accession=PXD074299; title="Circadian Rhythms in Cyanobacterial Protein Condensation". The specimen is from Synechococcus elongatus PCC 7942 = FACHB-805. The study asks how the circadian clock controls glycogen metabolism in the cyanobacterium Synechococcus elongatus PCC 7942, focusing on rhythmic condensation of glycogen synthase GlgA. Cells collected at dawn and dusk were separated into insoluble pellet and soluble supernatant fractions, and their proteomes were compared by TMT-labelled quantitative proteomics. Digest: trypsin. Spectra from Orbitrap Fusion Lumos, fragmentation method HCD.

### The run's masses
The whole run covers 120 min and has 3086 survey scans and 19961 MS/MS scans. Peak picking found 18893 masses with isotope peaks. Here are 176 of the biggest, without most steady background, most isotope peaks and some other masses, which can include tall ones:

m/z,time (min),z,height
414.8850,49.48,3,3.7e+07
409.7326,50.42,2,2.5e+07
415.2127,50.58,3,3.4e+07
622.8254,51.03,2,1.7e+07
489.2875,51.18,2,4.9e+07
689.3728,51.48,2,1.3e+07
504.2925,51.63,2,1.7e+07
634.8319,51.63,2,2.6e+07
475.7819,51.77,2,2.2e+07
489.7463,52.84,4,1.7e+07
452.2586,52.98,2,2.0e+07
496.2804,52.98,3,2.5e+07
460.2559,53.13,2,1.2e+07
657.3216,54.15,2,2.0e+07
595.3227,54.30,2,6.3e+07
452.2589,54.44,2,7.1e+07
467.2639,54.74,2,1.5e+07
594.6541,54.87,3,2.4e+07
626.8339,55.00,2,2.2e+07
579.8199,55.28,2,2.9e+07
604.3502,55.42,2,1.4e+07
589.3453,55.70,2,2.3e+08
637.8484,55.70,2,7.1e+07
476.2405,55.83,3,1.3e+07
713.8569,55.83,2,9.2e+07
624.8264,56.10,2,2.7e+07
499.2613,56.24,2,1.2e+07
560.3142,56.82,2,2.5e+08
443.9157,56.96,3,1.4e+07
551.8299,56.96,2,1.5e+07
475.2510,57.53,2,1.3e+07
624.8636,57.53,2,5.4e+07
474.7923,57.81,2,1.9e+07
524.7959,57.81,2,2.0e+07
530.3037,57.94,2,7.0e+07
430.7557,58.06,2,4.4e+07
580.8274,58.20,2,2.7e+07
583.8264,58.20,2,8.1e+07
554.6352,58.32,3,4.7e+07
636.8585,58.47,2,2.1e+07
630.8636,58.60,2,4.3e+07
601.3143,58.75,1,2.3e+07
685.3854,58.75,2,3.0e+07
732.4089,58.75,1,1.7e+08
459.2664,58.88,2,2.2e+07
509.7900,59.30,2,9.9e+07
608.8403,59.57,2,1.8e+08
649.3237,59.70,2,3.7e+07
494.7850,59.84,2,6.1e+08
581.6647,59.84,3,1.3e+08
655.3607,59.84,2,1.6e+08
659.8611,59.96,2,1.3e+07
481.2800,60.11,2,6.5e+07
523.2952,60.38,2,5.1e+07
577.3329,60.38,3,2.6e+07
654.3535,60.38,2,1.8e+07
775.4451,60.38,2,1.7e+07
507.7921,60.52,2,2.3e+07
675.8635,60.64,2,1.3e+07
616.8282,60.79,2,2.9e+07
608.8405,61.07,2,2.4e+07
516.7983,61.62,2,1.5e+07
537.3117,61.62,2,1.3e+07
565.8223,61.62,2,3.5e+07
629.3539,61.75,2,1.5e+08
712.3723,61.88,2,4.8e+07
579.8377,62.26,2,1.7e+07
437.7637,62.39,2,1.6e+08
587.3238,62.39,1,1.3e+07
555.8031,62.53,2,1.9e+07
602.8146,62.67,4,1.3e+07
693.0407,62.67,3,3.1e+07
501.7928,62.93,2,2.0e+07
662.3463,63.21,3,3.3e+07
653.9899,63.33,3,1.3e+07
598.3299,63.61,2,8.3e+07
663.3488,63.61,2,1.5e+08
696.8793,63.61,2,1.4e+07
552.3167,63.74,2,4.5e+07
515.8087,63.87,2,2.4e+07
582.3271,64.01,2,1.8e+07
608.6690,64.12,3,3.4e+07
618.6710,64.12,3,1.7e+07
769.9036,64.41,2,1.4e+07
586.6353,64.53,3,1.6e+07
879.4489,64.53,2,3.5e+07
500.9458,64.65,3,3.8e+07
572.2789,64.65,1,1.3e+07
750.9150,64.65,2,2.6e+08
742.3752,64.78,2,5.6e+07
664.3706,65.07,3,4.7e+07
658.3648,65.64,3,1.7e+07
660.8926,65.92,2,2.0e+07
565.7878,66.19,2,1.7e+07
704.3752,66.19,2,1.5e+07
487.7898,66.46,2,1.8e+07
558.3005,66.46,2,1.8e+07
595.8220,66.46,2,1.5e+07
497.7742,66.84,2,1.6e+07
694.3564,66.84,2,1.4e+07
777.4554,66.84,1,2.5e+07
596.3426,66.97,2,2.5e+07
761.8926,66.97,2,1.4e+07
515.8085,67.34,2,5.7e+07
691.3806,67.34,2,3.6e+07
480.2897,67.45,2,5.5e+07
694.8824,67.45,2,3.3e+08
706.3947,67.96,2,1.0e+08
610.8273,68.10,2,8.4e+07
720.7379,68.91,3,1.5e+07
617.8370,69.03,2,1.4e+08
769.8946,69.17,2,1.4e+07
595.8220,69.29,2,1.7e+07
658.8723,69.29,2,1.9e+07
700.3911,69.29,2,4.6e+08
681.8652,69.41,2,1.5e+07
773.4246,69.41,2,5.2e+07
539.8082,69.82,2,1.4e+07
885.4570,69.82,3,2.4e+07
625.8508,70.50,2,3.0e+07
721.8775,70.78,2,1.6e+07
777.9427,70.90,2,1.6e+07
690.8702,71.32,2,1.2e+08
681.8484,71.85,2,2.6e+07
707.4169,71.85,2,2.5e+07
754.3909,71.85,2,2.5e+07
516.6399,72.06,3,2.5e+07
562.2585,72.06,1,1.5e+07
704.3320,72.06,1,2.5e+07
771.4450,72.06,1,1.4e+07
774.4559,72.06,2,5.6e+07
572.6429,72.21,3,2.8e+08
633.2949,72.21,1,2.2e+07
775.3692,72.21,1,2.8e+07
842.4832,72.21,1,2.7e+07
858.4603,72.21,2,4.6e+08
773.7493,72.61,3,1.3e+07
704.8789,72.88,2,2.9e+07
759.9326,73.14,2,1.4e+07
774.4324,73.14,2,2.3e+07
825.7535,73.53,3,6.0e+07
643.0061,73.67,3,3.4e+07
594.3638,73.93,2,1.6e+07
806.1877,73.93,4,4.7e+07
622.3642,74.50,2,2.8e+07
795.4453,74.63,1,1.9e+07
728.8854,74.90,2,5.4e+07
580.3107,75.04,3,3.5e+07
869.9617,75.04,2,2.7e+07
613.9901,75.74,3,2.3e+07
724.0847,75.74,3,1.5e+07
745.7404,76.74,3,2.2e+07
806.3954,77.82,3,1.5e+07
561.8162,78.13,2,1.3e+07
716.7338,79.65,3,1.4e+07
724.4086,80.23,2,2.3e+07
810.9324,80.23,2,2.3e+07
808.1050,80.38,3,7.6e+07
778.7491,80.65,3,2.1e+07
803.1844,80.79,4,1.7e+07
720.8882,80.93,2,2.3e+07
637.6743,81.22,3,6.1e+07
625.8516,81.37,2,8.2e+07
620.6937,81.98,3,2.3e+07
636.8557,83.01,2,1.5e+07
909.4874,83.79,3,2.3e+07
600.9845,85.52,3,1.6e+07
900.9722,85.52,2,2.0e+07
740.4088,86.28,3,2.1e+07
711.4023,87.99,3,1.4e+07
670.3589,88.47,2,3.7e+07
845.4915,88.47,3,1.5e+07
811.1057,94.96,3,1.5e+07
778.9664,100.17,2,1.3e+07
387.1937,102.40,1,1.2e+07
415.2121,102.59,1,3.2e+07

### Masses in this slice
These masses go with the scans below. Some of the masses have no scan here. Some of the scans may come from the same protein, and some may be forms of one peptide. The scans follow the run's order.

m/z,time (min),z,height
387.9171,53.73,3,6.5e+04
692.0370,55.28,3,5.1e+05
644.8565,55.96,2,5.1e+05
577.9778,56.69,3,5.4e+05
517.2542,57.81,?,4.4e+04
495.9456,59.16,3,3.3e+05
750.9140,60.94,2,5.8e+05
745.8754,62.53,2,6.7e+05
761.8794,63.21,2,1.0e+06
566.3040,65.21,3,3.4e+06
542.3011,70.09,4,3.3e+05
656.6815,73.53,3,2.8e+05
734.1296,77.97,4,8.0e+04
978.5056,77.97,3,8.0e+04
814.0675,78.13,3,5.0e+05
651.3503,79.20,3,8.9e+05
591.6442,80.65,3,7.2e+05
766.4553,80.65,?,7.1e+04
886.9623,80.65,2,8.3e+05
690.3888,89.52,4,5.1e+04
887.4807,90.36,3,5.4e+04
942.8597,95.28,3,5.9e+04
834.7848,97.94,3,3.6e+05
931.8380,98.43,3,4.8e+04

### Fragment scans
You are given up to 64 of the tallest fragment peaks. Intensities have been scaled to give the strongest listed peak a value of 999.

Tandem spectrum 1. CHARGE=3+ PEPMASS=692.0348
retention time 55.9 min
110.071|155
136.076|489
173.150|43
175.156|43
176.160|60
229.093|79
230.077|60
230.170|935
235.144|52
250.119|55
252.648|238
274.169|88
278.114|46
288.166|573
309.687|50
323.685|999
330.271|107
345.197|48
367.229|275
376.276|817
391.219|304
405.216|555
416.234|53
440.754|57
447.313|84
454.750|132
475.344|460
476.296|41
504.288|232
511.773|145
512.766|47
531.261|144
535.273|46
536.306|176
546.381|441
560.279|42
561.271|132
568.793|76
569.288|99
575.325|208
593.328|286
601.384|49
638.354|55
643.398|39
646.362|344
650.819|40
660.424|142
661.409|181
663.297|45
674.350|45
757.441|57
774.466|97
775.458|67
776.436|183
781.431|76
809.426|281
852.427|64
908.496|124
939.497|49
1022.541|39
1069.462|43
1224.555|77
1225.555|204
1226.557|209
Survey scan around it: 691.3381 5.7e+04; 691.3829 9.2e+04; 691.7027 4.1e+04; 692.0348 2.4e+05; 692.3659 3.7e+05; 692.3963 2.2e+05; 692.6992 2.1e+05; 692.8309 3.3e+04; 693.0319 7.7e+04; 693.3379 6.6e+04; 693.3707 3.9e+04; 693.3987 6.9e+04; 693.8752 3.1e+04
Identified fragments: 376.276 y1, 475.344 y2, 546.381 y3, 660.424 y4, 774.466 y5, 367.229 b1, 504.288 b2, 252.648 b2(2+), 575.325 b3, 288.166 b3(2+), 646.362 b4, 323.685 b4(2+), 809.426 b5, 405.216 b5(2+), 908.496 b6, 454.750 b6(2+), 1022.541 b7, 511.773 b7(2+), 569.288 b8(2+), 650.819 b9(2+), 643.398 y4-NH3, 757.441 y5-NH3, 560.279 b8-H2O(2+), 476.296 a2, 781.431 a5, 229.093 int. NN, 230.077 int. NN[Deamidated], 250.119 int. YN-CO, 278.114 int. YN, 110.071 imm. H, 136.076 imm. Y, 230.170 tag ion, 775.458 y5 isotope
Match: [TMT6plex]-HHAAYVNN[Deamidated]YNNAVK[TMT6plex]
ID confidence: moderate, 75%
Competing matches: [TMT6plex]-HHAAYVNNYNN[Deamidated]AVK[TMT6plex] (very weak, 10%); [TMT6plex]-HHAAYVNNYN[Deamidated]NAVK[TMT6plex] (very weak, 5%)
Too few site-determining ions to place the modification firmly.
Source protein: Superoxide dismutase [Fe] (sodB, P18655)

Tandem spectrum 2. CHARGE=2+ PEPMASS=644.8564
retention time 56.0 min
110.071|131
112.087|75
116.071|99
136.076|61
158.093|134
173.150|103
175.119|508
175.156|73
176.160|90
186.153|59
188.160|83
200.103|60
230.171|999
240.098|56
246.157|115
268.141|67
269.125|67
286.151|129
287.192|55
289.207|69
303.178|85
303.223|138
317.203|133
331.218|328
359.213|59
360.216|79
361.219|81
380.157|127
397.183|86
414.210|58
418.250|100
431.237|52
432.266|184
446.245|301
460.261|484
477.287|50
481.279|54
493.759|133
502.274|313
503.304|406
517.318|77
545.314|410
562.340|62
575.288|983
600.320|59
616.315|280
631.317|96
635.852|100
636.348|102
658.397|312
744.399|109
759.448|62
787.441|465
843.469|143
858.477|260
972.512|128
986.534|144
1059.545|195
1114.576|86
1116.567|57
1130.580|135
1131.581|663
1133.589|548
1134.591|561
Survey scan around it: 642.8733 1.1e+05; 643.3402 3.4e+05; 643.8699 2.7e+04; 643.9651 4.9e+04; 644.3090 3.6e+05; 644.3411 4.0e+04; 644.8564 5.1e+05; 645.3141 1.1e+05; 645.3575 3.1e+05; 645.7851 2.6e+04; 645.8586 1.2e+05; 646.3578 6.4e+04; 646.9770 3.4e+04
Identified fragments: 175.119 y1, 303.178 y2, 431.237 y3, 502.274 y4, 631.317 y5, 744.399 y6, 843.469 y7, 972.512 y8, 317.203 b1, 446.245 b2, 545.314 b3, 658.397 b4, 787.441 b5, 858.477 b6, 986.534 b7, 158.093 y1-NH3, 286.151 y2-NH3, 414.210 y3-NH3, 289.207 a1, 418.250 a2, 517.318 a3, 759.448 a5, 635.852 precursor-H2O(2+), 636.348 precursor-NH3(2+), 112.087 imm. R-NH3, 230.171 tag ion
Match: [TMT6plex]-SEVIEAQQR
ID confidence: very strong, 99%
Source protein: Ferredoxin--nitrite reductase (Synpcc7942_1851, Q31M38)

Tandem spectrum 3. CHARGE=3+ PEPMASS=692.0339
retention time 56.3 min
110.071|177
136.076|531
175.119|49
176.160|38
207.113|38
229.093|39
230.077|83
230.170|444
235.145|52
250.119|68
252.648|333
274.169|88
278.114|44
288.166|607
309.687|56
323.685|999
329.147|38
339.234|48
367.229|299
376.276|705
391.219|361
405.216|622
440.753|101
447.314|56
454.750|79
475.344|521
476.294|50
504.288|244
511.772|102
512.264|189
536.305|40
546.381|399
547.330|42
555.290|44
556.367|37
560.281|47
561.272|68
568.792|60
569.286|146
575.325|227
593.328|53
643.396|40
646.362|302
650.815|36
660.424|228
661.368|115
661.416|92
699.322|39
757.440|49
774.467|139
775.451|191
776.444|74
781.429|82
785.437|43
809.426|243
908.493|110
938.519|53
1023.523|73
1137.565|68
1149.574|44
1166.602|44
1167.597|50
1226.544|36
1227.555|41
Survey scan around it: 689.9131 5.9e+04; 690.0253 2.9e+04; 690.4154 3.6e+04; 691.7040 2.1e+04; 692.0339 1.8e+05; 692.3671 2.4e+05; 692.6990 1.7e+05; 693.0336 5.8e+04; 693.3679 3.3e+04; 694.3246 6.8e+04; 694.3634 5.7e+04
Identified fragments: 376.276 y1, 475.344 y2, 546.381 y3, 660.424 y4, 774.467 y5, 1166.602 y8, 367.229 b1, 504.288 b2, 252.648 b2(2+), 575.325 b3, 288.166 b3(2+), 646.362 b4, 323.685 b4(2+), 809.426 b5, 405.216 b5(2+), 908.493 b6, 454.750 b6(2+), 1023.523 b7, 512.264 b7(2+), 1137.565 b8, 569.286 b8(2+), 650.815 b9(2+), 643.396 y4-NH3, 757.440 y5-NH3, 1149.574 y8-NH3, 560.281 b8-H2O(2+), 699.322 b10-NH3(2+), 339.234 a1, 476.294 a2, 547.330 a3, 781.429 a5, 229.093 int. NN, 230.077 int. N[Deamidated]N, 250.119 int. NY-CO, 278.114 int. NY, 329.147 int. VN[Deamidated]N, 110.071 imm. H, 136.076 imm. Y, 230.170 tag ion, 661.416 y4 isotope, 1167.597 y8 isotope
Match: [TMT6plex]-HHAAYVN[Deamidated]NYNNAVK[TMT6plex]
ID confidence: strong, 90%
Competing matches: [TMT6plex]-HHAAYVNN[Deamidated]YNNAVK[TMT6plex] (very weak, 10%)
Too few site-determining ions to place the modification firmly.
Source protein: Superoxide dismutase [Fe] (sodB, P18655)

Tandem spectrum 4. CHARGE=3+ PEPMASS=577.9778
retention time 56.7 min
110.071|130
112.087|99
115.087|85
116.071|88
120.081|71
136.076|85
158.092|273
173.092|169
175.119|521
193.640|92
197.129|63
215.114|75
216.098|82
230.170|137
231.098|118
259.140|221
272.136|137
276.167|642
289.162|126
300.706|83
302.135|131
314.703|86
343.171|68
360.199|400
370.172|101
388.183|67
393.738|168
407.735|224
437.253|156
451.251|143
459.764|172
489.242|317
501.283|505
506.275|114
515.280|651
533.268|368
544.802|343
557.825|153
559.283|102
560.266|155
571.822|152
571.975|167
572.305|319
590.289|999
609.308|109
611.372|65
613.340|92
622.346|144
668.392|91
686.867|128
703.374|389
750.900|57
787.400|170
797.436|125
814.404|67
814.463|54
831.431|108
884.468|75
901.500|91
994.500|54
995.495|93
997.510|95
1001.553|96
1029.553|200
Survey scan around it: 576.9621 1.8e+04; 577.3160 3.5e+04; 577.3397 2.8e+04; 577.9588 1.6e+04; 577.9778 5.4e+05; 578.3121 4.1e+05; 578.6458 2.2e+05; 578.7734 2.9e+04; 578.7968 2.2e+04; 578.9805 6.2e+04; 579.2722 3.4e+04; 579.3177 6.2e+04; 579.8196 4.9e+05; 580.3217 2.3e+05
Identified fragments: 175.119 y1, 289.162 y3, 360.199 y4, 489.242 y5, 590.289 y6, 703.374 y7, 831.431 y8, 193.640 b1(2+), 314.703 b3(2+), 814.463 b5, 407.735 b5(2+), 901.500 b6, 451.251 b6(2+), 1029.553 b7, 515.280 b7(2+), 571.822 b8(2+), 622.346 b9(2+), 686.867 b10(2+), 750.900 b12(2+), 158.092 y1-NH3, 215.114 y2-NH3, 272.136 y3-NH3, 343.171 y4-NH3, 814.404 y8-NH3, 611.372 b3-NH3, 668.392 b4-NH3, 797.436 b5-NH3, 884.468 b6-NH3, 506.275 b7-H2O(2+), 613.340 b9-H2O(2+), 1001.553 a7, 571.975 precursor-H2O(3+), 572.305 precursor-NH3(3+), 216.098 int. SQ, 231.098 int. TE, 302.135 int. TEA, 112.087 imm. R-NH3, 230.170 tag ion
Match: [TMT6plex]-RIEGESQITEAGGR
ID confidence: very strong, 99%
Source protein: Putative gluconeogenesis factor (Synpcc7942_0386, Q31RA1)

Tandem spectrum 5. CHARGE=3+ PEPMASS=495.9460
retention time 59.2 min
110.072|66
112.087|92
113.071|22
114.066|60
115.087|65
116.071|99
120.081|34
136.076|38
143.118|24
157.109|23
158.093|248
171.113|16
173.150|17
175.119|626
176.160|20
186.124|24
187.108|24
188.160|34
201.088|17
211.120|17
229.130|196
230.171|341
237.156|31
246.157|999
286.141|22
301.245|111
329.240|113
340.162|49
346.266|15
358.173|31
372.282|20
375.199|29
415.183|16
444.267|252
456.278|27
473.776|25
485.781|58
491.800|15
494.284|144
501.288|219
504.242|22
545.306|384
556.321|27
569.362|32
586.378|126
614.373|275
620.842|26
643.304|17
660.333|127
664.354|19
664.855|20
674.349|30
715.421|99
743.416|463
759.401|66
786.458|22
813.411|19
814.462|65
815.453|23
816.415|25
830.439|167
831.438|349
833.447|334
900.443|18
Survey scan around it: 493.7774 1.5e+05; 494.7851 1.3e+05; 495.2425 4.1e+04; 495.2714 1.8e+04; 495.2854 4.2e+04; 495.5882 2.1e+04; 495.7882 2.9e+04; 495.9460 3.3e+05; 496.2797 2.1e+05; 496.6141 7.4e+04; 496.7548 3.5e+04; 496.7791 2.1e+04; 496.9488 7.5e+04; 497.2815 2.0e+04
Identified fragments: 175.119 y1, 246.157 y2, 375.199 y3, 504.242 y4, 674.349 y6, 900.443 y8, 237.156 b2(2+), 491.800 b7(2+), 556.321 b8(2+), 620.842 b9(2+), 157.109 y1-H2O, 158.093 y1-NH3, 229.130 y2-NH3, 358.173 y3-NH3, 456.278 b2-NH3, 569.362 b3-NH3, 112.087 imm. R-NH3, 230.171 tag ion
Match: [TMT6plex]-SRLPEGIEEAR
ID confidence: strong, 95%
Source protein: Probable cation efflux system protein (Synpcc7942_1869, Q31M20)
Another precursor seems to contribute: [TMT6plex]-VDGLEAR (2+, m/z 494.79): 444.267 b2, 501.288 b3, 545.306 y5, 614.373 b4, 660.333 y6, 743.416 b5, 814.462 b6

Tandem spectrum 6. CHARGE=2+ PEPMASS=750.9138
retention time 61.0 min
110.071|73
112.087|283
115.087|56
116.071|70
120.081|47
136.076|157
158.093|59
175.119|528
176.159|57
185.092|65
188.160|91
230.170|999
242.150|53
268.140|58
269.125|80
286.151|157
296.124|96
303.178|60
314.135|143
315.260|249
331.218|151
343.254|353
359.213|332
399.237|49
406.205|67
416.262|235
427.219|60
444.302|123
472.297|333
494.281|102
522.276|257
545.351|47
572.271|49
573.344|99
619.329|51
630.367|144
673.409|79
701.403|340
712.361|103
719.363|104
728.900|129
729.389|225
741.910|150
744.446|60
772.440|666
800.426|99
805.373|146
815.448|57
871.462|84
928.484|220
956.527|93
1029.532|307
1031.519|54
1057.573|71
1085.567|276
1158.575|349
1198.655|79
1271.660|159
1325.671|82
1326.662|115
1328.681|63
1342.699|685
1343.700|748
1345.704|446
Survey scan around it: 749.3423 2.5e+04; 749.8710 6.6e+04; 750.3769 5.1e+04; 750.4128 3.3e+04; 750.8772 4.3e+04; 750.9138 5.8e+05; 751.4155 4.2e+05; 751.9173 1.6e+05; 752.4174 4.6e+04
Identified fragments: 175.119 y1, 303.178 y2, 416.262 y3, 729.389 y6, 800.426 y7, 871.462 y8, 928.484 y9, 1029.532 y10, 1158.575 y11, 343.254 b1, 472.297 b2, 573.344 b3, 630.367 b4, 701.403 b5, 772.440 b6, 956.527 b8, 1085.567 b9, 1198.655 b10, 158.093 y1-NH3, 286.151 y2-NH3, 399.237 y3-NH3, 712.361 y6-NH3, 315.260 a1, 444.302 a2, 545.351 a3, 673.409 a5, 744.446 a6, 1057.573 a9, 741.910 precursor-H2O(2+), 185.092 int. PS, 242.150 int. IQ, 296.124 int. PSE-H2O, 314.135 int. PSE, 427.219 int. PSEI, 112.087 imm. R-NH3, 230.170 tag ion
Match: [TMT6plex]-LETGAAPSEIQR
ID confidence: very strong, 99%
Source protein: Probable cation efflux system protein (Synpcc7942_1869, Q31M20)

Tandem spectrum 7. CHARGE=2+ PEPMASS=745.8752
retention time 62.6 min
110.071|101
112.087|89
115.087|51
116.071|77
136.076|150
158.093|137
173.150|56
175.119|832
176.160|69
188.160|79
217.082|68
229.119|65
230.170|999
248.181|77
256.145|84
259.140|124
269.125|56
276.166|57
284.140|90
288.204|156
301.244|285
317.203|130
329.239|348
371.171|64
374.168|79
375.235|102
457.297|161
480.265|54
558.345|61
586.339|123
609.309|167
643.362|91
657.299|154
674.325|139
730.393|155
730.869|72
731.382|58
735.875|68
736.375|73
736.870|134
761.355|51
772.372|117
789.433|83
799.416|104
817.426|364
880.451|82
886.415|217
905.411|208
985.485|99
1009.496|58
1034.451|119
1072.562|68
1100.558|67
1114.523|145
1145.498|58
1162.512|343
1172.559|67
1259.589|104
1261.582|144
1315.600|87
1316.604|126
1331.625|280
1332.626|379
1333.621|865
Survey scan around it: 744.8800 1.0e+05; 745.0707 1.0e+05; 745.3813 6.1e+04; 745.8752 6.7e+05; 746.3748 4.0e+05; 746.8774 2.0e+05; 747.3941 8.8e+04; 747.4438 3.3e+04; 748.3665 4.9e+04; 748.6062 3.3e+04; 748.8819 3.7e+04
Identified fragments: 175.119 y1, 674.325 y5, 761.355 y6, 905.411 y8, 1034.451 y9, 1162.512 y10, 329.239 b1, 457.297 b2, 586.339 b3, 643.362 b4, 730.393 b5, 817.426 b6, 1100.558 b8, 158.093 y1-NH3, 374.168 y3-NH3, 657.299 y5-NH3, 799.416 b6-H2O, 301.244 a1, 558.345 a3, 789.433 a6, 1072.562 a8, 736.870 precursor-H2O(2+), 217.082 int. SE, 256.145 int. PW-CO, 284.140 int. PW, 371.171 int. SPW, 112.087 imm. R-NH3, 230.170 tag ion
Match: [TMT6plex]-VQEGSSPWSER
ID confidence: very strong, 99%
Source protein: Modulator of DNA gyrase (Synpcc7942_1589, Q31MV0)

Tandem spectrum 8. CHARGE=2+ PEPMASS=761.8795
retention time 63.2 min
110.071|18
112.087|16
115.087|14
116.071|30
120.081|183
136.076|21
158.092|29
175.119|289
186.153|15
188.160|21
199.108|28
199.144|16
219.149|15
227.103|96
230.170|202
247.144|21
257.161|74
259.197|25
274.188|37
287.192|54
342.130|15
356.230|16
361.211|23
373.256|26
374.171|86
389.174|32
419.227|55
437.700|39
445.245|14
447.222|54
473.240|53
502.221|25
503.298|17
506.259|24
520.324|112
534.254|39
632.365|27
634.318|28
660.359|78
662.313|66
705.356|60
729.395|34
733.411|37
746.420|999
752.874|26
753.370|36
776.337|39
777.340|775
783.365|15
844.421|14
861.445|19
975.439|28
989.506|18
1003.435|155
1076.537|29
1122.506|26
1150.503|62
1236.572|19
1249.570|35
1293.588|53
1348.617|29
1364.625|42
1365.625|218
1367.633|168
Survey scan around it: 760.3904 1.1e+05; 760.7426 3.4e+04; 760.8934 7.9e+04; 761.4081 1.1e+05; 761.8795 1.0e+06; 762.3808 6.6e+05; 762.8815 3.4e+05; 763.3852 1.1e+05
Identified fragments: 175.119 y1, 274.188 y2, 373.256 y3, 520.324 y4, 746.420 y6, 861.445 y7, 989.506 y8, 1076.537 y9, 1236.572 y10, 287.192 b1, 447.222 b2, 534.254 b3, 662.313 b4, 777.340 b5, 1003.435 b7, 1150.503 b8, 1249.570 b9, 158.092 y1-NH3, 257.161 y2-NH3, 356.230 y3-NH3, 503.298 y4-NH3, 729.395 y6-NH3, 844.421 y7-NH3, 259.197 a1, 419.227 a2, 506.259 a3, 634.318 a4, 975.439 a7, 1122.506 a8, 752.874 precursor-H2O(2+), 753.370 precursor-NH3(2+), 199.108 int. PE-CO, 199.144 int. VV, 219.149 int. FV-CO, 227.103 int. PE, 247.144 int. FV, 342.130 int. DPE, 374.171 int. PEF, 473.240 int. PEFV, 112.087 imm. R-NH3, 120.081 imm. F, 230.170 tag ion
Match: [TMT6plex]-GC[Carbamidomethyl]SQDPEFVVR
ID confidence: very strong, 99%
Source protein: PBS lyase HEAT-like repeat (Synpcc7942_2325, Q31KR4)

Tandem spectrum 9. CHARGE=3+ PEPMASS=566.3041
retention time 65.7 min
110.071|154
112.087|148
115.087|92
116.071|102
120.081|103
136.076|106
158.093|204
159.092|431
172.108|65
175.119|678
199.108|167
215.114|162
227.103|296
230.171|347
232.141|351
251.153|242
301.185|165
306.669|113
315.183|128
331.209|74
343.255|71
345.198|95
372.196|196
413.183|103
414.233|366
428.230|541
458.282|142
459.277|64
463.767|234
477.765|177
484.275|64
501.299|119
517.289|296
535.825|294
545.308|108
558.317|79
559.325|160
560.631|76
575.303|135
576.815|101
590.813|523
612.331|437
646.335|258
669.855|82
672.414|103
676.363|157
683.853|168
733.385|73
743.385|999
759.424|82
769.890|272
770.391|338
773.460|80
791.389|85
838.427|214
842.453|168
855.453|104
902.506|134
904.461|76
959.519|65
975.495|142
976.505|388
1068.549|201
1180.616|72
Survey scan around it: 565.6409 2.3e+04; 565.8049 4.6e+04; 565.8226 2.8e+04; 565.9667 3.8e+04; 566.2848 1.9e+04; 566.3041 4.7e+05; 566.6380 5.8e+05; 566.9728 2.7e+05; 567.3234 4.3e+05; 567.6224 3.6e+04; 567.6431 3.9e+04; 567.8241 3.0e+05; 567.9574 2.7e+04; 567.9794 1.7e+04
Identified fragments: 175.119 y1, 232.141 y2, 331.209 y3, 517.289 y4, 646.335 y5, 743.385 y6, 372.196 y6(2+), 842.453 y7, 1068.549 y9, 345.198 b1, 501.299 b2, 251.153 b2(2+), 315.183 b3(2+), 855.453 b5, 428.230 b5(2+), 477.765 b6(2+), 1180.616 b8, 590.813 b8(2+), 683.853 b9(2+), 733.385 b10(2+), 158.093 y1-NH3, 215.114 y2-NH3, 484.275 b2-NH3, 612.331 b3-NH3, 306.669 b3-NH3(2+), 838.427 b5-NH3, 560.631 precursor-NH3(3+), 199.108 int. PE-CO, 227.103 int. PE, 413.183 int. PEW, 112.087 imm. R-NH3, 159.092 imm. W, 230.171 tag ion
Match: [TMT6plex]-DRQPEVPEWVGR
ID confidence: very strong, 99%
Source protein: MAPEG family protein (Synpcc7942_0523, Q31QW4)

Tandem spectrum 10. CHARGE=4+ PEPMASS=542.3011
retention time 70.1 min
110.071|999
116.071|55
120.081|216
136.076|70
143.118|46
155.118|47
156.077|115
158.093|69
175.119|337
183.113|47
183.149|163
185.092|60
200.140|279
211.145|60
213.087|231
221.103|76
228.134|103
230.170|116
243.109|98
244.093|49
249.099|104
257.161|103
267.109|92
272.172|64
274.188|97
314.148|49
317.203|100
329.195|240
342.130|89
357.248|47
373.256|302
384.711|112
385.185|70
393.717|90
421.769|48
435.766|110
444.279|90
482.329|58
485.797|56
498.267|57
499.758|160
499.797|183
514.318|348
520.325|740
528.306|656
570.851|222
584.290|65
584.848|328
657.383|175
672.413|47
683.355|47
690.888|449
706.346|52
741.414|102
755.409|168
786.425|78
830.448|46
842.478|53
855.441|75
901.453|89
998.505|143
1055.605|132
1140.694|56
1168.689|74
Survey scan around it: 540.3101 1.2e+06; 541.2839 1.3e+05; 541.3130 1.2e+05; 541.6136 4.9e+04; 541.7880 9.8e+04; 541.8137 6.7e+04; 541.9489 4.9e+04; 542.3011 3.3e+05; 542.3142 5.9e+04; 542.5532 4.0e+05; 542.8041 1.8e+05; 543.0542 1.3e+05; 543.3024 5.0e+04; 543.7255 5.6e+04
Identified fragments: 175.119 y1, 274.188 y2, 373.256 y3, 520.325 y4, 657.383 y5, 329.195 y5(2+), 786.425 y6, 393.717 y6(2+), 901.453 y7, 998.505 y8, 499.758 y8(2+), 435.766 b5(2+), 499.797 b6(2+), 1055.605 b7, 528.306 b7(2+), 1168.689 b8, 584.848 b8(2+), 690.888 b10(2+), 755.409 b11(2+), 158.093 y1-NH3, 257.161 y2-NH3, 384.711 y6-H2O(2+), 482.329 b2-NH3, 1140.694 a8, 183.149 int. LP-CO, 185.092 int. PD-CO, 211.145 int. LP, 213.087 int. PD, 249.099 int. EH-H2O, 267.109 int. EH, 342.130 int. PDE, 110.071 imm. H, 120.081 imm. F, 230.170 tag ion
Match: [TMT6plex]-RLLEEQGLPDEHFVVR
ID confidence: very strong, 99%
Source protein: Sulfite reductase [ferredoxin] (sir, P30008)

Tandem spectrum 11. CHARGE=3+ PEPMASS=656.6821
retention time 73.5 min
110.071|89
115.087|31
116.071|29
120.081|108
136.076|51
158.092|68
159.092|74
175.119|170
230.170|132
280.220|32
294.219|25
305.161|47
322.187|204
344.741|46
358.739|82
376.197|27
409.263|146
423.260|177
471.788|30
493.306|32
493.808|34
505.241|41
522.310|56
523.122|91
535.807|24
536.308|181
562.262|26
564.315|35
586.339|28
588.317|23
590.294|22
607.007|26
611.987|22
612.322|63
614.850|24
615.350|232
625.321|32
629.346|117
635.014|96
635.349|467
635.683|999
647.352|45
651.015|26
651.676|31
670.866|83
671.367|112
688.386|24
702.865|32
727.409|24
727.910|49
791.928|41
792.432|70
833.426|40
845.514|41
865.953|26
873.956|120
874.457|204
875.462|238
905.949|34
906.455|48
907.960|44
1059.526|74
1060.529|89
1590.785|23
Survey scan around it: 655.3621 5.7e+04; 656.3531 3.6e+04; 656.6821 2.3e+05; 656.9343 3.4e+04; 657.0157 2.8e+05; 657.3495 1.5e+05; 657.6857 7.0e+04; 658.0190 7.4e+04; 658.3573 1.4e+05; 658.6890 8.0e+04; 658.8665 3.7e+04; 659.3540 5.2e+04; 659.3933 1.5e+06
Identified fragments: 175.119 y1, 322.187 y2, 564.315 y4, 562.262 y8(2+), 294.219 b1(2+), 358.739 b2(2+), 845.514 b3, 423.260 b3(2+), 471.788 b4(2+), 536.308 b5(2+), 629.346 b6(2+), 702.865 b7(2+), 158.092 y1-NH3, 305.161 y2-NH3, 647.352 y5-CH4SO, 833.426 y6-CH4SO, 1059.526 y8-CH4SO, 635.349 precursor-CH4SO(3+), 120.081 imm. F, 159.092 imm. W, 230.170 tag ion, 635.683 precursor-CH4SO(3+) isotope, 1060.529 y8-CH4SO isotope
Match: [TMT6plex]-K[TMT6plex]EEPEWM[Oxidation]LEFR
ID confidence: very strong, 99%
Source protein: Iron-regulated ABC transporter membrane component SufB (Synpcc7942_1735, Q31MF4)

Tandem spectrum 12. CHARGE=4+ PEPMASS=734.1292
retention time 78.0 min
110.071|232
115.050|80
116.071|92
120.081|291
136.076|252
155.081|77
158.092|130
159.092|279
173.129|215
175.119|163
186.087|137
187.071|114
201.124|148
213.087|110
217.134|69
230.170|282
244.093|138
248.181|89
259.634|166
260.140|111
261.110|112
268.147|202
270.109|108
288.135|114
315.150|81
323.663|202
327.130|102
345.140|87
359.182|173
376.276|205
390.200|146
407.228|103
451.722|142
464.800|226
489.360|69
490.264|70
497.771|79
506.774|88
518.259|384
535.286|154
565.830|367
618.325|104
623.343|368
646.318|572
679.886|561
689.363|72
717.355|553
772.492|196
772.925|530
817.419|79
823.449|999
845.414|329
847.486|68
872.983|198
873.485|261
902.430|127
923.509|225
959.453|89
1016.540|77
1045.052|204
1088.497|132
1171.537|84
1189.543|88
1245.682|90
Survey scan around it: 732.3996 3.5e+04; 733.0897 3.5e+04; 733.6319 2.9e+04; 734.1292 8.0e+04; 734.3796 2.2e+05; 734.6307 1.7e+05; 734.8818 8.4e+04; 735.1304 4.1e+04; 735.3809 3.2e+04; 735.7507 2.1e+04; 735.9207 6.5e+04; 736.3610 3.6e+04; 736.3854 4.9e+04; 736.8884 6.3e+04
Identified fragments: 376.276 y1, 489.360 y2, 772.492 y4, 464.800 y5(2+), 565.830 y7(2+), 1245.682 y8, 623.343 y8(2+), 679.886 y9(2+), 772.925 y10(2+), 823.449 y11(2+), 872.983 y12(2+), 923.509 y13(2+), 1016.540 y15(2+), 1045.052 y16(2+), 390.200 b1, 518.259 b2, 646.318 b3, 717.355 b4, 845.414 b5, 902.430 b6, 959.453 b7, 1088.497 b8, 1189.543 b9, 1171.537 b9-H2O, 490.264 a2, 618.325 a3, 689.363 a4, 817.419 a5, 115.050 int. GG, 158.092 int. QG-CO, 173.129 int. TV-CO, 186.087 int. QG, 187.071 int. GE, 201.124 int. TV, 244.093 int. GGE, 260.140 int. TW-CO, 288.135 int. TW, 345.140 int. GGET, 159.092 imm. W, 230.170 tag ion, 873.485 y12(2+) isotope
Match: [TMT6plex]-C[Carbamidomethyl]QQAQGGETVTWIDSDRPWLK[TMT6plex]
ID confidence: very strong, 99%
Source protein: Exoribonuclease II (Synpcc7942_1124, Q31P65)

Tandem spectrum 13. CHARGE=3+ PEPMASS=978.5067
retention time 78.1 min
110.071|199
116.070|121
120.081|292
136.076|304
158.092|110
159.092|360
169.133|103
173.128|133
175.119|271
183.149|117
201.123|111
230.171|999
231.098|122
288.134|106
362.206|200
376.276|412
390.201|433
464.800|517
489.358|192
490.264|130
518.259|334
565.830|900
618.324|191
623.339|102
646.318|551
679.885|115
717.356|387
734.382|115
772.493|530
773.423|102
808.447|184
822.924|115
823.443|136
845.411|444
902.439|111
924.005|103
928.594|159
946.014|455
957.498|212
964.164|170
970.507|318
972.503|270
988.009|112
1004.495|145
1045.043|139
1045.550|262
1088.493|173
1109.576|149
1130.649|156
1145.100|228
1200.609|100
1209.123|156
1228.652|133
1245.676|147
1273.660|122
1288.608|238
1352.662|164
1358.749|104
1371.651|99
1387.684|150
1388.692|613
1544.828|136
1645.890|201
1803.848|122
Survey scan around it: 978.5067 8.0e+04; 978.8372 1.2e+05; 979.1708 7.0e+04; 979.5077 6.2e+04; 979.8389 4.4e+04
The same neutral mass as scan 12, at another charge and at about the same time. Recurring here: scan 12's y4, y5(2+), y7(2+), y8, y8(2+), y9(2+), y11(2+) and y16(2+).
Identified fragments: 376.276 y1, 489.358 y2, 772.493 y4, 928.594 y5, 464.800 y5(2+), 1130.649 y7, 565.830 y7(2+), 1245.676 y8, 623.339 y8(2+), 1358.749 y9, 679.885 y9(2+), 1544.828 y10, 1645.890 y11, 823.443 y11(2+), 988.009 y14(2+), 1045.043 y16(2+), 390.201 b1, 518.259 b2, 646.318 b3, 717.356 b4, 845.411 b5, 902.439 b6, 1088.493 b8, 1288.608 b10, 1803.848 b14, 1228.652 y8-NH3, 1371.651 b11-H2O, 362.206 a1, 490.264 a2, 618.324 a3, 972.503 precursor-H2O(3+), 173.128 int. TV-CO, 201.123 int. TV, 231.098 int. ET, 288.134 int. TW, 159.092 imm. W, 230.171 tag ion, 1045.550 y16(2+) isotope
Match: [TMT6plex]-C[Carbamidomethyl]QQAQGGETVTWIDSDRPWLK[TMT6plex]
ID confidence: very strong, 99%
Source protein: Exoribonuclease II (Synpcc7942_1124, Q31P65)

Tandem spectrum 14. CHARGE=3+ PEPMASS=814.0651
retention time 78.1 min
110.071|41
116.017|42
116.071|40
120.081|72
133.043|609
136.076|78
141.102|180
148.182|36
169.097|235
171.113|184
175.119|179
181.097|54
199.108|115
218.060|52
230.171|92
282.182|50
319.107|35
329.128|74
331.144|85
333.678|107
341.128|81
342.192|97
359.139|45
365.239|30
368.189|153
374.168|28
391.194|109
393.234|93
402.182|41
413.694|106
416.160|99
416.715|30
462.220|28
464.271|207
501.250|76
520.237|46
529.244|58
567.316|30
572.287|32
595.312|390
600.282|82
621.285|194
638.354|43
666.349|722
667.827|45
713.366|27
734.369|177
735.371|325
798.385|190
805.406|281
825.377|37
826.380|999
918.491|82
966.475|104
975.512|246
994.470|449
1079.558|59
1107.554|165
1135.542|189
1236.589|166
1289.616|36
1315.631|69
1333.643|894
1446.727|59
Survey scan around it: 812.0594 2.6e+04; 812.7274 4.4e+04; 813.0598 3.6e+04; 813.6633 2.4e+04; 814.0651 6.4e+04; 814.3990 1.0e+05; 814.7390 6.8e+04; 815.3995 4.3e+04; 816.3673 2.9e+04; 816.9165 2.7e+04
Identified fragments: 175.119 y1, 391.194 y3, 520.237 y4, 621.285 y5, 734.369 y6, 805.406 y7, 918.491 y8, 975.512 y9, 1135.542 y10, 1236.589 y11, 1333.643 y12, 1446.727 y13, 393.234 b1, 464.271 b2, 595.312 b3, 666.349 b4, 826.380 b5, 994.470 b7, 1107.554 b8, 374.168 y3-NH3, 1315.631 y12-H2O, 365.239 a1, 567.316 a3, 638.354 a4, 798.385 a5, 966.475 a7, 1079.558 a8, 141.102 int. PA-CO, 169.097 int. PA, 171.113 int. GL, 181.097 int. PT-H2O, 199.108 int. PT, 218.060 int. C[Carbamidomethyl]G, 282.182 int. PAL, 319.107 int. TC[Carbamidomethyl]G, 329.128 int. AC[Carbamidomethyl]P, 331.144 int. C[Carbamidomethyl]GL, 341.128 int. PTC[Carbamidomethyl]-H2O, 359.139 int. PTC[Carbamidomethyl], 402.182 int. C[Carbamidomethyl]GLA, 416.160 int. PTC[Carbamidomethyl]G, 529.244 int. PTC[Carbamidomethyl]GL, 600.282 int. PTC[Carbamidomethyl]GLA, 133.043 imm. C(cam), 136.076 imm. Y, 230.171 tag ion
Match: [TMT6plex]-YAMAC[Carbamidomethyl]PALPTC[Carbamidomethyl]GLAITESER
ID confidence: very strong, 99%
Source protein: Sulfite reductase [ferredoxin] (sir, P30008)

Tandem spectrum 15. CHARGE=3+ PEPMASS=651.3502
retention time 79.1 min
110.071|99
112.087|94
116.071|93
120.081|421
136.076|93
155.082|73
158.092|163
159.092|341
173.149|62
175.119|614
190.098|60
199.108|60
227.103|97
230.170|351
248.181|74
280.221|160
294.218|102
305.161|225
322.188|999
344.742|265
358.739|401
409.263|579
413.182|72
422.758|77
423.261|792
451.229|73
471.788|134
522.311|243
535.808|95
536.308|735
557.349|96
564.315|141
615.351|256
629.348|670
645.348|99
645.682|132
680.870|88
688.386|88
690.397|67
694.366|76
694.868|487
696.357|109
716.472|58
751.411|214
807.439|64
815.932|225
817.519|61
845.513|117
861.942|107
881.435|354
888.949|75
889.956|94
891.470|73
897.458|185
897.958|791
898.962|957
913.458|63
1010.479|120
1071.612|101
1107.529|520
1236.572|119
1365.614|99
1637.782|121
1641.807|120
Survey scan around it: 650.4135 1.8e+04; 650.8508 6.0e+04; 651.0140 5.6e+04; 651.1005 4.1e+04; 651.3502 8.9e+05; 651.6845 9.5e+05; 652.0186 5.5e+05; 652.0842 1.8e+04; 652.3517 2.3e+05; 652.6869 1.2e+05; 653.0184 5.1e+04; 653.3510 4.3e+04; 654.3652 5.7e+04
Against scan 11, the neutral mass is about 16.00 Da lighter. The peaks in common include scan 11's b3, b3(2+), b4(2+), b5(2+), b6(2+), y1, y2 and y4. Shifted by that mass, divided by the ion's charge: that scan's b7(2+) to 694.868.
Identified fragments: 175.119 y1, 322.188 y2, 451.229 y3, 564.315 y4, 881.435 y6, 1010.479 y7, 1107.529 y8, 1236.572 y9, 1365.614 y10, 294.218 b1(2+), 716.472 b2, 358.739 b2(2+), 845.513 b3, 423.261 b3(2+), 471.788 b4(2+), 1071.612 b5, 536.308 b5(2+), 629.348 b6(2+), 694.868 b7(2+), 751.411 b8(2+), 815.932 b9(2+), 158.092 y1-NH3, 305.161 y2-NH3, 817.519 a3, 645.348 precursor-H2O(3+), 199.108 int. EP-CO, 227.103 int. EP, 413.182 int. PEW, 112.087 imm. R-NH3, 120.081 imm. F, 159.092 imm. W, 230.170 tag ion, 645.682 precursor-H2O(3+) isotope
Match: [TMT6plex]-K[TMT6plex]EEPEWMLEFR
ID confidence: very strong, 99%
Source protein: Iron-regulated ABC transporter membrane component SufB (Synpcc7942_1735, Q31MF4)

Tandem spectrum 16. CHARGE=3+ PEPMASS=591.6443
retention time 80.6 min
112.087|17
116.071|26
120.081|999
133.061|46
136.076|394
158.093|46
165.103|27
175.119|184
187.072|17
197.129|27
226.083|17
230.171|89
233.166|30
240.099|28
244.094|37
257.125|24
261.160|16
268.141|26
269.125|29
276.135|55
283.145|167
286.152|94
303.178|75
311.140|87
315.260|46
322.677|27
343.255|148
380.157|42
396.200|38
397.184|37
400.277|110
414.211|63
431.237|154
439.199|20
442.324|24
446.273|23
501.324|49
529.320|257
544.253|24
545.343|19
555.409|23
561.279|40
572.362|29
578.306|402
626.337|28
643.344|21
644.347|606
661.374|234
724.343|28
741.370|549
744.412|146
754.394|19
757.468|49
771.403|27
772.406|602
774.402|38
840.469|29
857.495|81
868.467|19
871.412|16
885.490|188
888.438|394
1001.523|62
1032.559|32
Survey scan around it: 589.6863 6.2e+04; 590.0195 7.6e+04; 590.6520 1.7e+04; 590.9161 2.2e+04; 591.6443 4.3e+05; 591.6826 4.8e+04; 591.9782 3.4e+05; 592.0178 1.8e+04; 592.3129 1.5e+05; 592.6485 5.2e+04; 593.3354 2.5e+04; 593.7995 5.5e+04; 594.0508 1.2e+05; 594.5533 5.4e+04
Identified fragments: 175.119 y1, 303.178 y2, 431.237 y3, 578.306 y4, 741.370 y5, 888.438 y6, 1001.523 y7, 343.255 b1, 400.277 b2, 529.320 b3, 644.347 b4, 772.406 b5, 885.490 b6, 1032.559 b7, 158.093 y1-NH3, 286.152 y2-NH3, 414.211 y3-NH3, 561.279 y4-NH3, 724.343 y5-NH3, 871.412 y6-NH3, 626.337 b4-H2O, 754.394 b5-H2O, 868.467 b6-NH3, 315.260 a1, 501.324 a3, 744.412 a5, 857.495 a6, 187.072 int. GE, 233.166 int. LF-CO, 244.094 int. DQ, 257.125 int. QQ, 261.160 int. LF, 276.135 int. FQ, 283.145 int. FY-CO, 311.140 int. FY, 439.199 int. YFQ, 112.087 imm. R-NH3, 120.081 imm. F, 136.076 imm. Y, 230.171 tag ion
Match: [TMT6plex]-IGEDQLFYFQQR
ID confidence: very strong, 99%
Source protein: Iron-regulated ABC transporter membrane component SufB (Synpcc7942_1735, Q31MF4)

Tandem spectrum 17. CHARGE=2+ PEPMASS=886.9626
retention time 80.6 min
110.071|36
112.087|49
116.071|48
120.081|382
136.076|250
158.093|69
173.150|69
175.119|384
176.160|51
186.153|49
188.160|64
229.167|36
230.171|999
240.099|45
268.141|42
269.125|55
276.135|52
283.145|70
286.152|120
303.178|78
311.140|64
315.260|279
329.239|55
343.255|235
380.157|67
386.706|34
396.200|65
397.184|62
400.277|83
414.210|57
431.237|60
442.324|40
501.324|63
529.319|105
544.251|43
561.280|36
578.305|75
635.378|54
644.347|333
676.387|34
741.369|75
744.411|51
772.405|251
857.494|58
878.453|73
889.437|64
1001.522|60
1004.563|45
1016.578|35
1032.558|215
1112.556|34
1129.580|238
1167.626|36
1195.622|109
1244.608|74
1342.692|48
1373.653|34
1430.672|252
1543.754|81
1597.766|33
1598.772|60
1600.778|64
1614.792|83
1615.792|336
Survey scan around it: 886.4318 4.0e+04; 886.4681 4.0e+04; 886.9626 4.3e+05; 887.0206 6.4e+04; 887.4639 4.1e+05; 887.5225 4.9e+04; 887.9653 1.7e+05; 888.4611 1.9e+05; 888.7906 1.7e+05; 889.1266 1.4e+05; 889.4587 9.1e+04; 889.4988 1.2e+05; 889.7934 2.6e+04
The same neutral mass as scan 16, at another charge and at about the same time. The peaks in common include that scan's b5, b7, y1, y2, y3, y4, y5 and y7.
Identified fragments: 175.119 y1, 303.178 y2, 431.237 y3, 578.305 y4, 741.369 y5, 1001.522 y7, 1129.580 y8, 1244.608 y9, 1373.653 y10, 1430.672 y11, 343.255 b1, 400.277 b2, 529.319 b3, 644.347 b4, 772.405 b5, 1032.558 b7, 1195.622 b8, 1342.692 b9, 158.093 y1-NH3, 286.152 y2-NH3, 414.210 y3-NH3, 561.280 y4-NH3, 1112.556 y8-NH3, 315.260 a1, 501.324 a3, 744.411 a5, 1004.563 a7, 1167.626 a8, 878.453 precursor-NH3(2+), 276.135 int. FQ, 283.145 int. FY-CO, 311.140 int. FY, 112.087 imm. R-NH3, 120.081 imm. F, 136.076 imm. Y, 230.171 tag ion
Match: [TMT6plex]-IGEDQLFYFQQR
ID confidence: very strong, 99%
Source protein: Iron-regulated ABC transporter membrane component SufB (Synpcc7942_1735, Q31MF4)

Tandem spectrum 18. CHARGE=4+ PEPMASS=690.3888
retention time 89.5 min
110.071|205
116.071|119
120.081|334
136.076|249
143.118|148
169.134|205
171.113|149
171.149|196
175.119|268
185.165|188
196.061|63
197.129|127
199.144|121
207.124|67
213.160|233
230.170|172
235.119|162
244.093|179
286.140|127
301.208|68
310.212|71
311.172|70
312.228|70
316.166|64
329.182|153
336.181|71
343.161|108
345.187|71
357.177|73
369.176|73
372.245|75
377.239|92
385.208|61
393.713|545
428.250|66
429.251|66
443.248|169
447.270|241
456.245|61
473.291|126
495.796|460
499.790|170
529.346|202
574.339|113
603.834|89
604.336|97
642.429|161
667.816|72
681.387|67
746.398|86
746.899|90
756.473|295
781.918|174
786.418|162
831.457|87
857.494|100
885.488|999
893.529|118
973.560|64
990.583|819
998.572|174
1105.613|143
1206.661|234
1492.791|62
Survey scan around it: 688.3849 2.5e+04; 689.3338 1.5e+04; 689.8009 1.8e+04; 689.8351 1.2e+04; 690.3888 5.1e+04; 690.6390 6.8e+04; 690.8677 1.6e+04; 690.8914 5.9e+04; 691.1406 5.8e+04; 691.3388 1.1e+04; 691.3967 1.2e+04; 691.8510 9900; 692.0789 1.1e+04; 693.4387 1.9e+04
Identified fragments: 175.119 y1, 529.346 y5, 642.429 y6, 756.473 y7, 893.529 y8, 447.270 y8(2+), 990.583 y9, 495.796 y9(2+), 1105.613 y10, 1206.661 y11, 603.834 y11(2+), 746.398 y14(2+), 781.918 y15(2+), 831.457 y16(2+), 301.208 b1, 372.245 b2, 473.291 b3, 574.339 b4, 786.418 b6, 885.488 b7, 998.572 b8, 973.560 y9-NH3, 857.494 a7, 143.118 int. VA-CO, 169.134 int. PV-CO, 171.113 int. VA, 171.149 int. VV-CO, 185.165 int. VI-CO, 197.129 int. PV, 199.144 int. VV, 207.124 int. PH-CO, 213.160 int. VI, 235.119 int. PH, 244.093 int. ADG, 286.140 int. VAD, 310.212 int. PVI, 312.228 int. VIV, 343.161 int. VADG, 357.177 int. ADGI, 385.208 int. VVAD, 110.071 imm. H, 230.170 tag ion, 604.336 y11(2+) isotope, 746.899 y14(2+) isotope
Match: [TMT6plex]-AATTDPVIVVADGITDPHNLGAIIR
ID confidence: very strong, 99%
Source protein: RNA methyltransferase TrmH, group 3 (Synpcc7942_2119, Q31LC0)

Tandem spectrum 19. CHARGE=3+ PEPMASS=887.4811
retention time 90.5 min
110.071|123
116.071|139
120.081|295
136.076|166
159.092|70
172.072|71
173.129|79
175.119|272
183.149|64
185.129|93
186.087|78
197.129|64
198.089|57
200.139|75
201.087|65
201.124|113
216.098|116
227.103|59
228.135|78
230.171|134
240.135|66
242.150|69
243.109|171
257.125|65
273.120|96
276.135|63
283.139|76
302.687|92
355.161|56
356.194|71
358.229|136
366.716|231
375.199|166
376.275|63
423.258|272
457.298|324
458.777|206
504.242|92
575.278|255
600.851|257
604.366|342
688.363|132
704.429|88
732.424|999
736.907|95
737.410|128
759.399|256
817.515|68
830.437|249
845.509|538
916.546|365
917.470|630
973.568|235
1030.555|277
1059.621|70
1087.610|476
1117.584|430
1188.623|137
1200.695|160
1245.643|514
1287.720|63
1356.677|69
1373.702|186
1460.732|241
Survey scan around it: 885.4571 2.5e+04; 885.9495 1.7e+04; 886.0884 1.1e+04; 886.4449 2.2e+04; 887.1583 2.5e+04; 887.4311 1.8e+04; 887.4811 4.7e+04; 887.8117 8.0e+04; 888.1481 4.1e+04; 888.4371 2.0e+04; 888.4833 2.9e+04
Identified fragments: 175.119 y1, 375.199 y3, 504.242 y4, 575.278 y5, 688.363 y6, 759.399 y7, 830.437 y8, 917.470 y9, 1030.555 y10, 1117.584 y11, 1188.623 y12, 1245.643 y13, 1373.702 y14, 1460.732 y15, 358.229 b1, 457.298 b2, 604.366 b3, 732.424 b4, 845.509 b5, 916.546 b6, 973.568 b7, 1087.610 b8, 1200.695 b9, 1287.720 b10, 1356.677 y14-NH3, 704.429 a4, 817.515 a5, 1059.621 a8, 172.072 int. GN, 173.129 int. LS-CO, 185.129 int. IA, 186.087 int. QG, 198.089 int. SQ-H2O, 200.139 int. NL-CO, 201.087 int. AE, 201.124 int. LS, 216.098 int. SQ, 228.135 int. NL, 242.150 int. QI, 243.109 int. AGN, 257.125 int. QGA, 273.120 int. SQG, 276.135 int. FQ, 356.194 int. IAGN, 120.081 imm. F, 230.171 tag ion
Match: [TMT6plex]-QVFQIAGNLSQGASLSAAIAEAER
ID confidence: very strong, 99%
Source protein: Probable cation efflux system protein (Synpcc7942_1869, Q31M20)

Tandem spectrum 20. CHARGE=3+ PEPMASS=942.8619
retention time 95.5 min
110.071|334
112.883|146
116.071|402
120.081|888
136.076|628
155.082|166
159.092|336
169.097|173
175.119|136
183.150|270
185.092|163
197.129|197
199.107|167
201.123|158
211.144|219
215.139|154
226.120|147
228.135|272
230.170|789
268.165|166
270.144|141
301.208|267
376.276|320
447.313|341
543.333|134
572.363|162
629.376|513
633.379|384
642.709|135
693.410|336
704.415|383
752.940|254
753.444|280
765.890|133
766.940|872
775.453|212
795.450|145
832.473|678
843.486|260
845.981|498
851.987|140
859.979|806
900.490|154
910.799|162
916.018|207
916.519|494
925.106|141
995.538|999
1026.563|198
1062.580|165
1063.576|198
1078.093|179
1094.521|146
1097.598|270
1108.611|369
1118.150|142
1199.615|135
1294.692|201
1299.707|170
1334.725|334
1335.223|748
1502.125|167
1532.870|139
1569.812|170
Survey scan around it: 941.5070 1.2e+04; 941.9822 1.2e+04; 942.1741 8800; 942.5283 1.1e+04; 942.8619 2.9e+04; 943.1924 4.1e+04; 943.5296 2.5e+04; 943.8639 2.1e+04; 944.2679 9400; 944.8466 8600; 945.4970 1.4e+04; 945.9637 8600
Identified fragments: 376.276 y1, 447.313 y2, 633.379 y4, 704.415 y5, 775.453 y6, 832.473 y7, 995.538 y8, 1108.611 y9, 1294.692 y10, 1569.812 y13, 1078.093 y16(2+), 301.208 b1, 543.333 b3, 629.376 b7(2+), 693.410 b9(2+), 1532.870 b10, 766.940 b10(2+), 859.979 b11(2+), 916.519 b12(2+), 1026.563 b14(2+), 1097.598 b16(2+), 120.081 imm. F, 136.076 imm. Y, 159.092 imm. W, 230.170 tag ion
Match: [TMT6plex]-ALEELK[TMT6plex]DAGFWIYGAAGEAK[TMT6plex]
ID confidence: very strong, 99%
Source protein: RNA methyltransferase TrmH, group 3 (Synpcc7942_2119, Q31LC0)

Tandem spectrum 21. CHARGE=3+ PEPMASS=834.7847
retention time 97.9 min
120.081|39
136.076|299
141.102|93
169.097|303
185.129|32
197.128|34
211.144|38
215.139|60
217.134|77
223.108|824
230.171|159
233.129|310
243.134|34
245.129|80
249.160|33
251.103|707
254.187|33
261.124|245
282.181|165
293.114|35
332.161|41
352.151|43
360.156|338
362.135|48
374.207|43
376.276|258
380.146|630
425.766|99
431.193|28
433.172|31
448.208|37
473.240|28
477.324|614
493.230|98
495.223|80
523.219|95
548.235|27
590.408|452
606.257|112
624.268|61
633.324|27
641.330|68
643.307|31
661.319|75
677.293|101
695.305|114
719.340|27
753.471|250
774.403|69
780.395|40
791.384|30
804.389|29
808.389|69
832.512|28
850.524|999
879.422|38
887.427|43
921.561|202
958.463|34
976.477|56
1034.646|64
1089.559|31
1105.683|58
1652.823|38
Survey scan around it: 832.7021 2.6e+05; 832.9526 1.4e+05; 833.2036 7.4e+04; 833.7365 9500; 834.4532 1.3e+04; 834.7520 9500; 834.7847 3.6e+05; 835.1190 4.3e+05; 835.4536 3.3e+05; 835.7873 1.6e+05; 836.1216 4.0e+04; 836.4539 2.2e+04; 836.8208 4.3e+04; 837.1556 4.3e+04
Identified fragments: 376.276 y1, 477.324 y2, 590.408 y3, 753.471 y4, 850.524 y5, 425.766 y5(2+), 921.561 y6, 1034.646 y7, 1105.683 y8, 251.103 b2, 380.146 b3, 493.230 b4, 661.319 b6, 774.403 b7, 1652.823 b15, 832.512 y5-H2O, 362.135 b3-H2O, 643.307 b6-H2O, 223.108 a2, 352.151 a3, 633.324 a6, 141.102 int. PA-CO, 169.097 int. PA, 185.129 int. AL, 197.128 int. IT-H2O, 211.144 int. LP, 215.139 int. IT, 217.134 int. PF-CO, 233.129 int. PY-CO, 243.134 int. EL, 245.129 int. PF, 261.124 int. PY, 282.181 int. LPA, 293.114 int. YE, 332.161 int. APY, 360.156 int. PFD, 374.207 int. PYI, 473.240 int. LPFD, 523.219 int. PFDY, 624.268 int. PFDYT, 641.330 int. PALPFD, 695.305 int. PFDYTA, 120.081 imm. F, 136.076 imm. Y, 230.171 tag ion
Match: SYELPALPFDYTALAPYITK[TMT6plex]
ID confidence: very strong, 99%
Source protein: Superoxide dismutase [Fe] (sodB, P18655)

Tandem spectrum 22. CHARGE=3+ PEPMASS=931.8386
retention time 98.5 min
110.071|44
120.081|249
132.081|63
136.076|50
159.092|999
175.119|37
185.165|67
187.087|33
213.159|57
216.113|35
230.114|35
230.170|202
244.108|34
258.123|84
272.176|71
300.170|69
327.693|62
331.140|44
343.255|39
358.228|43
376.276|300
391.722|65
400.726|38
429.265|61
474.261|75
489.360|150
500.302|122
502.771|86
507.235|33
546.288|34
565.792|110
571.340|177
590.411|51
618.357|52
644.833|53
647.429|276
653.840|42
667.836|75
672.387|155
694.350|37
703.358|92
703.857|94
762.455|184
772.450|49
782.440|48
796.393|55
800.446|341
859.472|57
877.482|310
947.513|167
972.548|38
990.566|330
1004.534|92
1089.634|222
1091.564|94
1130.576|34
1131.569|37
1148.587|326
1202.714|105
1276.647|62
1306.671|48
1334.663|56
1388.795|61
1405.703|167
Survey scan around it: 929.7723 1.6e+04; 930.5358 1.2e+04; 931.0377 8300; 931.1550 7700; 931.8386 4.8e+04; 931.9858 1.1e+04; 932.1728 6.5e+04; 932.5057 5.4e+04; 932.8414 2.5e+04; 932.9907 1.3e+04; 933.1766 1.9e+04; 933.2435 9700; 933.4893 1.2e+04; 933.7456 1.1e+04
Identified fragments: 376.276 y1, 489.360 y2, 590.411 y3, 647.429 y4, 762.455 y5, 877.482 y6, 990.566 y7, 1089.634 y8, 1202.714 y9, 1388.795 y10, 358.228 b1, 429.265 b2, 500.302 b3, 571.340 b4, 672.387 b5, 800.446 b6, 947.513 b7, 1004.534 b8, 1091.564 b9, 1148.587 b10, 1334.663 b11, 1405.703 b12, 859.472 y6-H2O, 972.548 y7-H2O, 782.440 b6-H2O, 1130.576 b10-H2O, 1131.569 b10-NH3, 772.450 a6, 1306.671 a11, 185.165 int. LV-CO, 213.159 int. LV, 216.113 int. GW-CO, 230.114 int. TQ, 244.108 int. GW, 258.123 int. WA, 272.176 int. WL-CO, 300.170 int. WL, 331.140 int. SGW, 120.081 imm. F, 159.092 imm. W, 230.170 tag ion
Match: [TMT6plex]-QAAATQFGSGWAWLVLDN[Deamidated]GTLK[TMT6plex]
ID confidence: very strong, 99%
Source protein: Superoxide dismutase [Fe] (sodB, P18655)

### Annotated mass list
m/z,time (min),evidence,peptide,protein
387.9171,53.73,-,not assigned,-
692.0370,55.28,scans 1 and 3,[TMT6plex]-HHAAYVN[Deamidated]NYNNAVK[TMT6plex] (site uncertain),sodB
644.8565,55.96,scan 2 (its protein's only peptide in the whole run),[TMT6plex]-SEVIEAQQR,Ferredoxin--nitrite reductase (Q31M38) (rests on one peptide)
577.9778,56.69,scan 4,[TMT6plex]-RIEGESQITEAGGR,Putative gluconeogenesis factor (Q31RA1)
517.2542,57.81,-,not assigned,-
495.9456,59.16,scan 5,[TMT6plex]-SRLPEGIEEAR,Probable cation efflux system protein (Q31M20)
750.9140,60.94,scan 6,[TMT6plex]-LETGAAPSEIQR,Probable cation efflux system protein (Q31M20)
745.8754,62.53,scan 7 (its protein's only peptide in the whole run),[TMT6plex]-VQEGSSPWSER,Modulator of DNA gyrase (Q31MV0) (rests on one peptide)
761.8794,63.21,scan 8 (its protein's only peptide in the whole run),[TMT6plex]-GC[Carbamidomethyl]SQDPEFVVR,PBS lyase HEAT-like repeat (Q31KR4) (rests on one peptide)
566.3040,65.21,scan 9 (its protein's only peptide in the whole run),[TMT6plex]-DRQPEVPEWVGR,MAPEG family protein (Q31QW4) (rests on one peptide)
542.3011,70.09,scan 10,[TMT6plex]-RLLEEQGLPDEHFVVR,sir
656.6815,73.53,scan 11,[TMT6plex]-K[TMT6plex]EEPEWM[Oxidation]LEFR,Iron-regulated ABC transporter membrane component SufB (Q31MF4)
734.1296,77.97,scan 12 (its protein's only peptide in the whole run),[TMT6plex]-C[Carbamidomethyl]QQAQGGETVTWIDSDRPWLK[TMT6plex],Exoribonuclease II (Q31P65) (rests on one peptide)
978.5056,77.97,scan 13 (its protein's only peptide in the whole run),[TMT6plex]-C[Carbamidomethyl]QQAQGGETVTWIDSDRPWLK[TMT6plex],Exoribonuclease II (Q31P65) (rests on one peptide)
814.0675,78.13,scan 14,[TMT6plex]-YAMAC[Carbamidomethyl]PALPTC[Carbamidomethyl]GLAITESER,sir
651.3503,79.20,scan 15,[TMT6plex]-K[TMT6plex]EEPEWMLEFR,Iron-regulated ABC transporter membrane component SufB (Q31MF4)
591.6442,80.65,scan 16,[TMT6plex]-IGEDQLFYFQQR,Iron-regulated ABC transporter membrane component SufB (Q31MF4)
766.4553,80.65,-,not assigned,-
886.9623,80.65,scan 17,[TMT6plex]-IGEDQLFYFQQR,Iron-regulated ABC transporter membrane component SufB (Q31MF4)
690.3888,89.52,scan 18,[TMT6plex]-AATTDPVIVVADGITDPHNLGAIIR,"RNA methyltransferase TrmH, group 3 (Q31LC0)"
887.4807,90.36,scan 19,[TMT6plex]-QVFQIAGNLSQGASLSAAIAEAER,Probable cation efflux system protein (Q31M20)
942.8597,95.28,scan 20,[TMT6plex]-ALEELK[TMT6plex]DAGFWIYGAAGEAK[TMT6plex],"RNA methyltransferase TrmH, group 3 (Q31LC0)"
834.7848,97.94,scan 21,SYELPALPFDYTALAPYITK[TMT6plex],sodB
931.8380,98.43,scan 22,[TMT6plex]-QAAATQFGSGWAWLVLDN[Deamidated]GTLK[TMT6plex],sodB

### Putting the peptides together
- Scans 1, 3, 21 and 22: 3 peptides of Superoxide dismutase [Fe] (sodB, P18655). These scans cover residues 2-21, 31-44 and 118-139 of its 201 residues.
- Scans 5, 6 and 19: 3 peptides of Probable cation efflux system protein (Synpcc7942_1869, Q31M20). These scans cover residues 125-135, 820-831 and 836-859 of its 1084 residues.
- Scans 10 and 14: 2 peptides of Sulfite reductase [ferredoxin] (sir, P30008). These scans cover residues 442-461 and 472-487 of its 624 residues.
- Scans 11, 15, 16 and 17: 2 peptides of Iron-regulated ABC transporter membrane component SufB (Synpcc7942_1735, Q31MF4). These scans cover residues 42-52 and 424-435 of its 479 residues.
- Scans 18 and 20: 2 peptides of RNA methyltransferase TrmH, group 3 (Synpcc7942_2119, Q31LC0). These scans cover residues 330-354 and 400-419 of its 519 residues.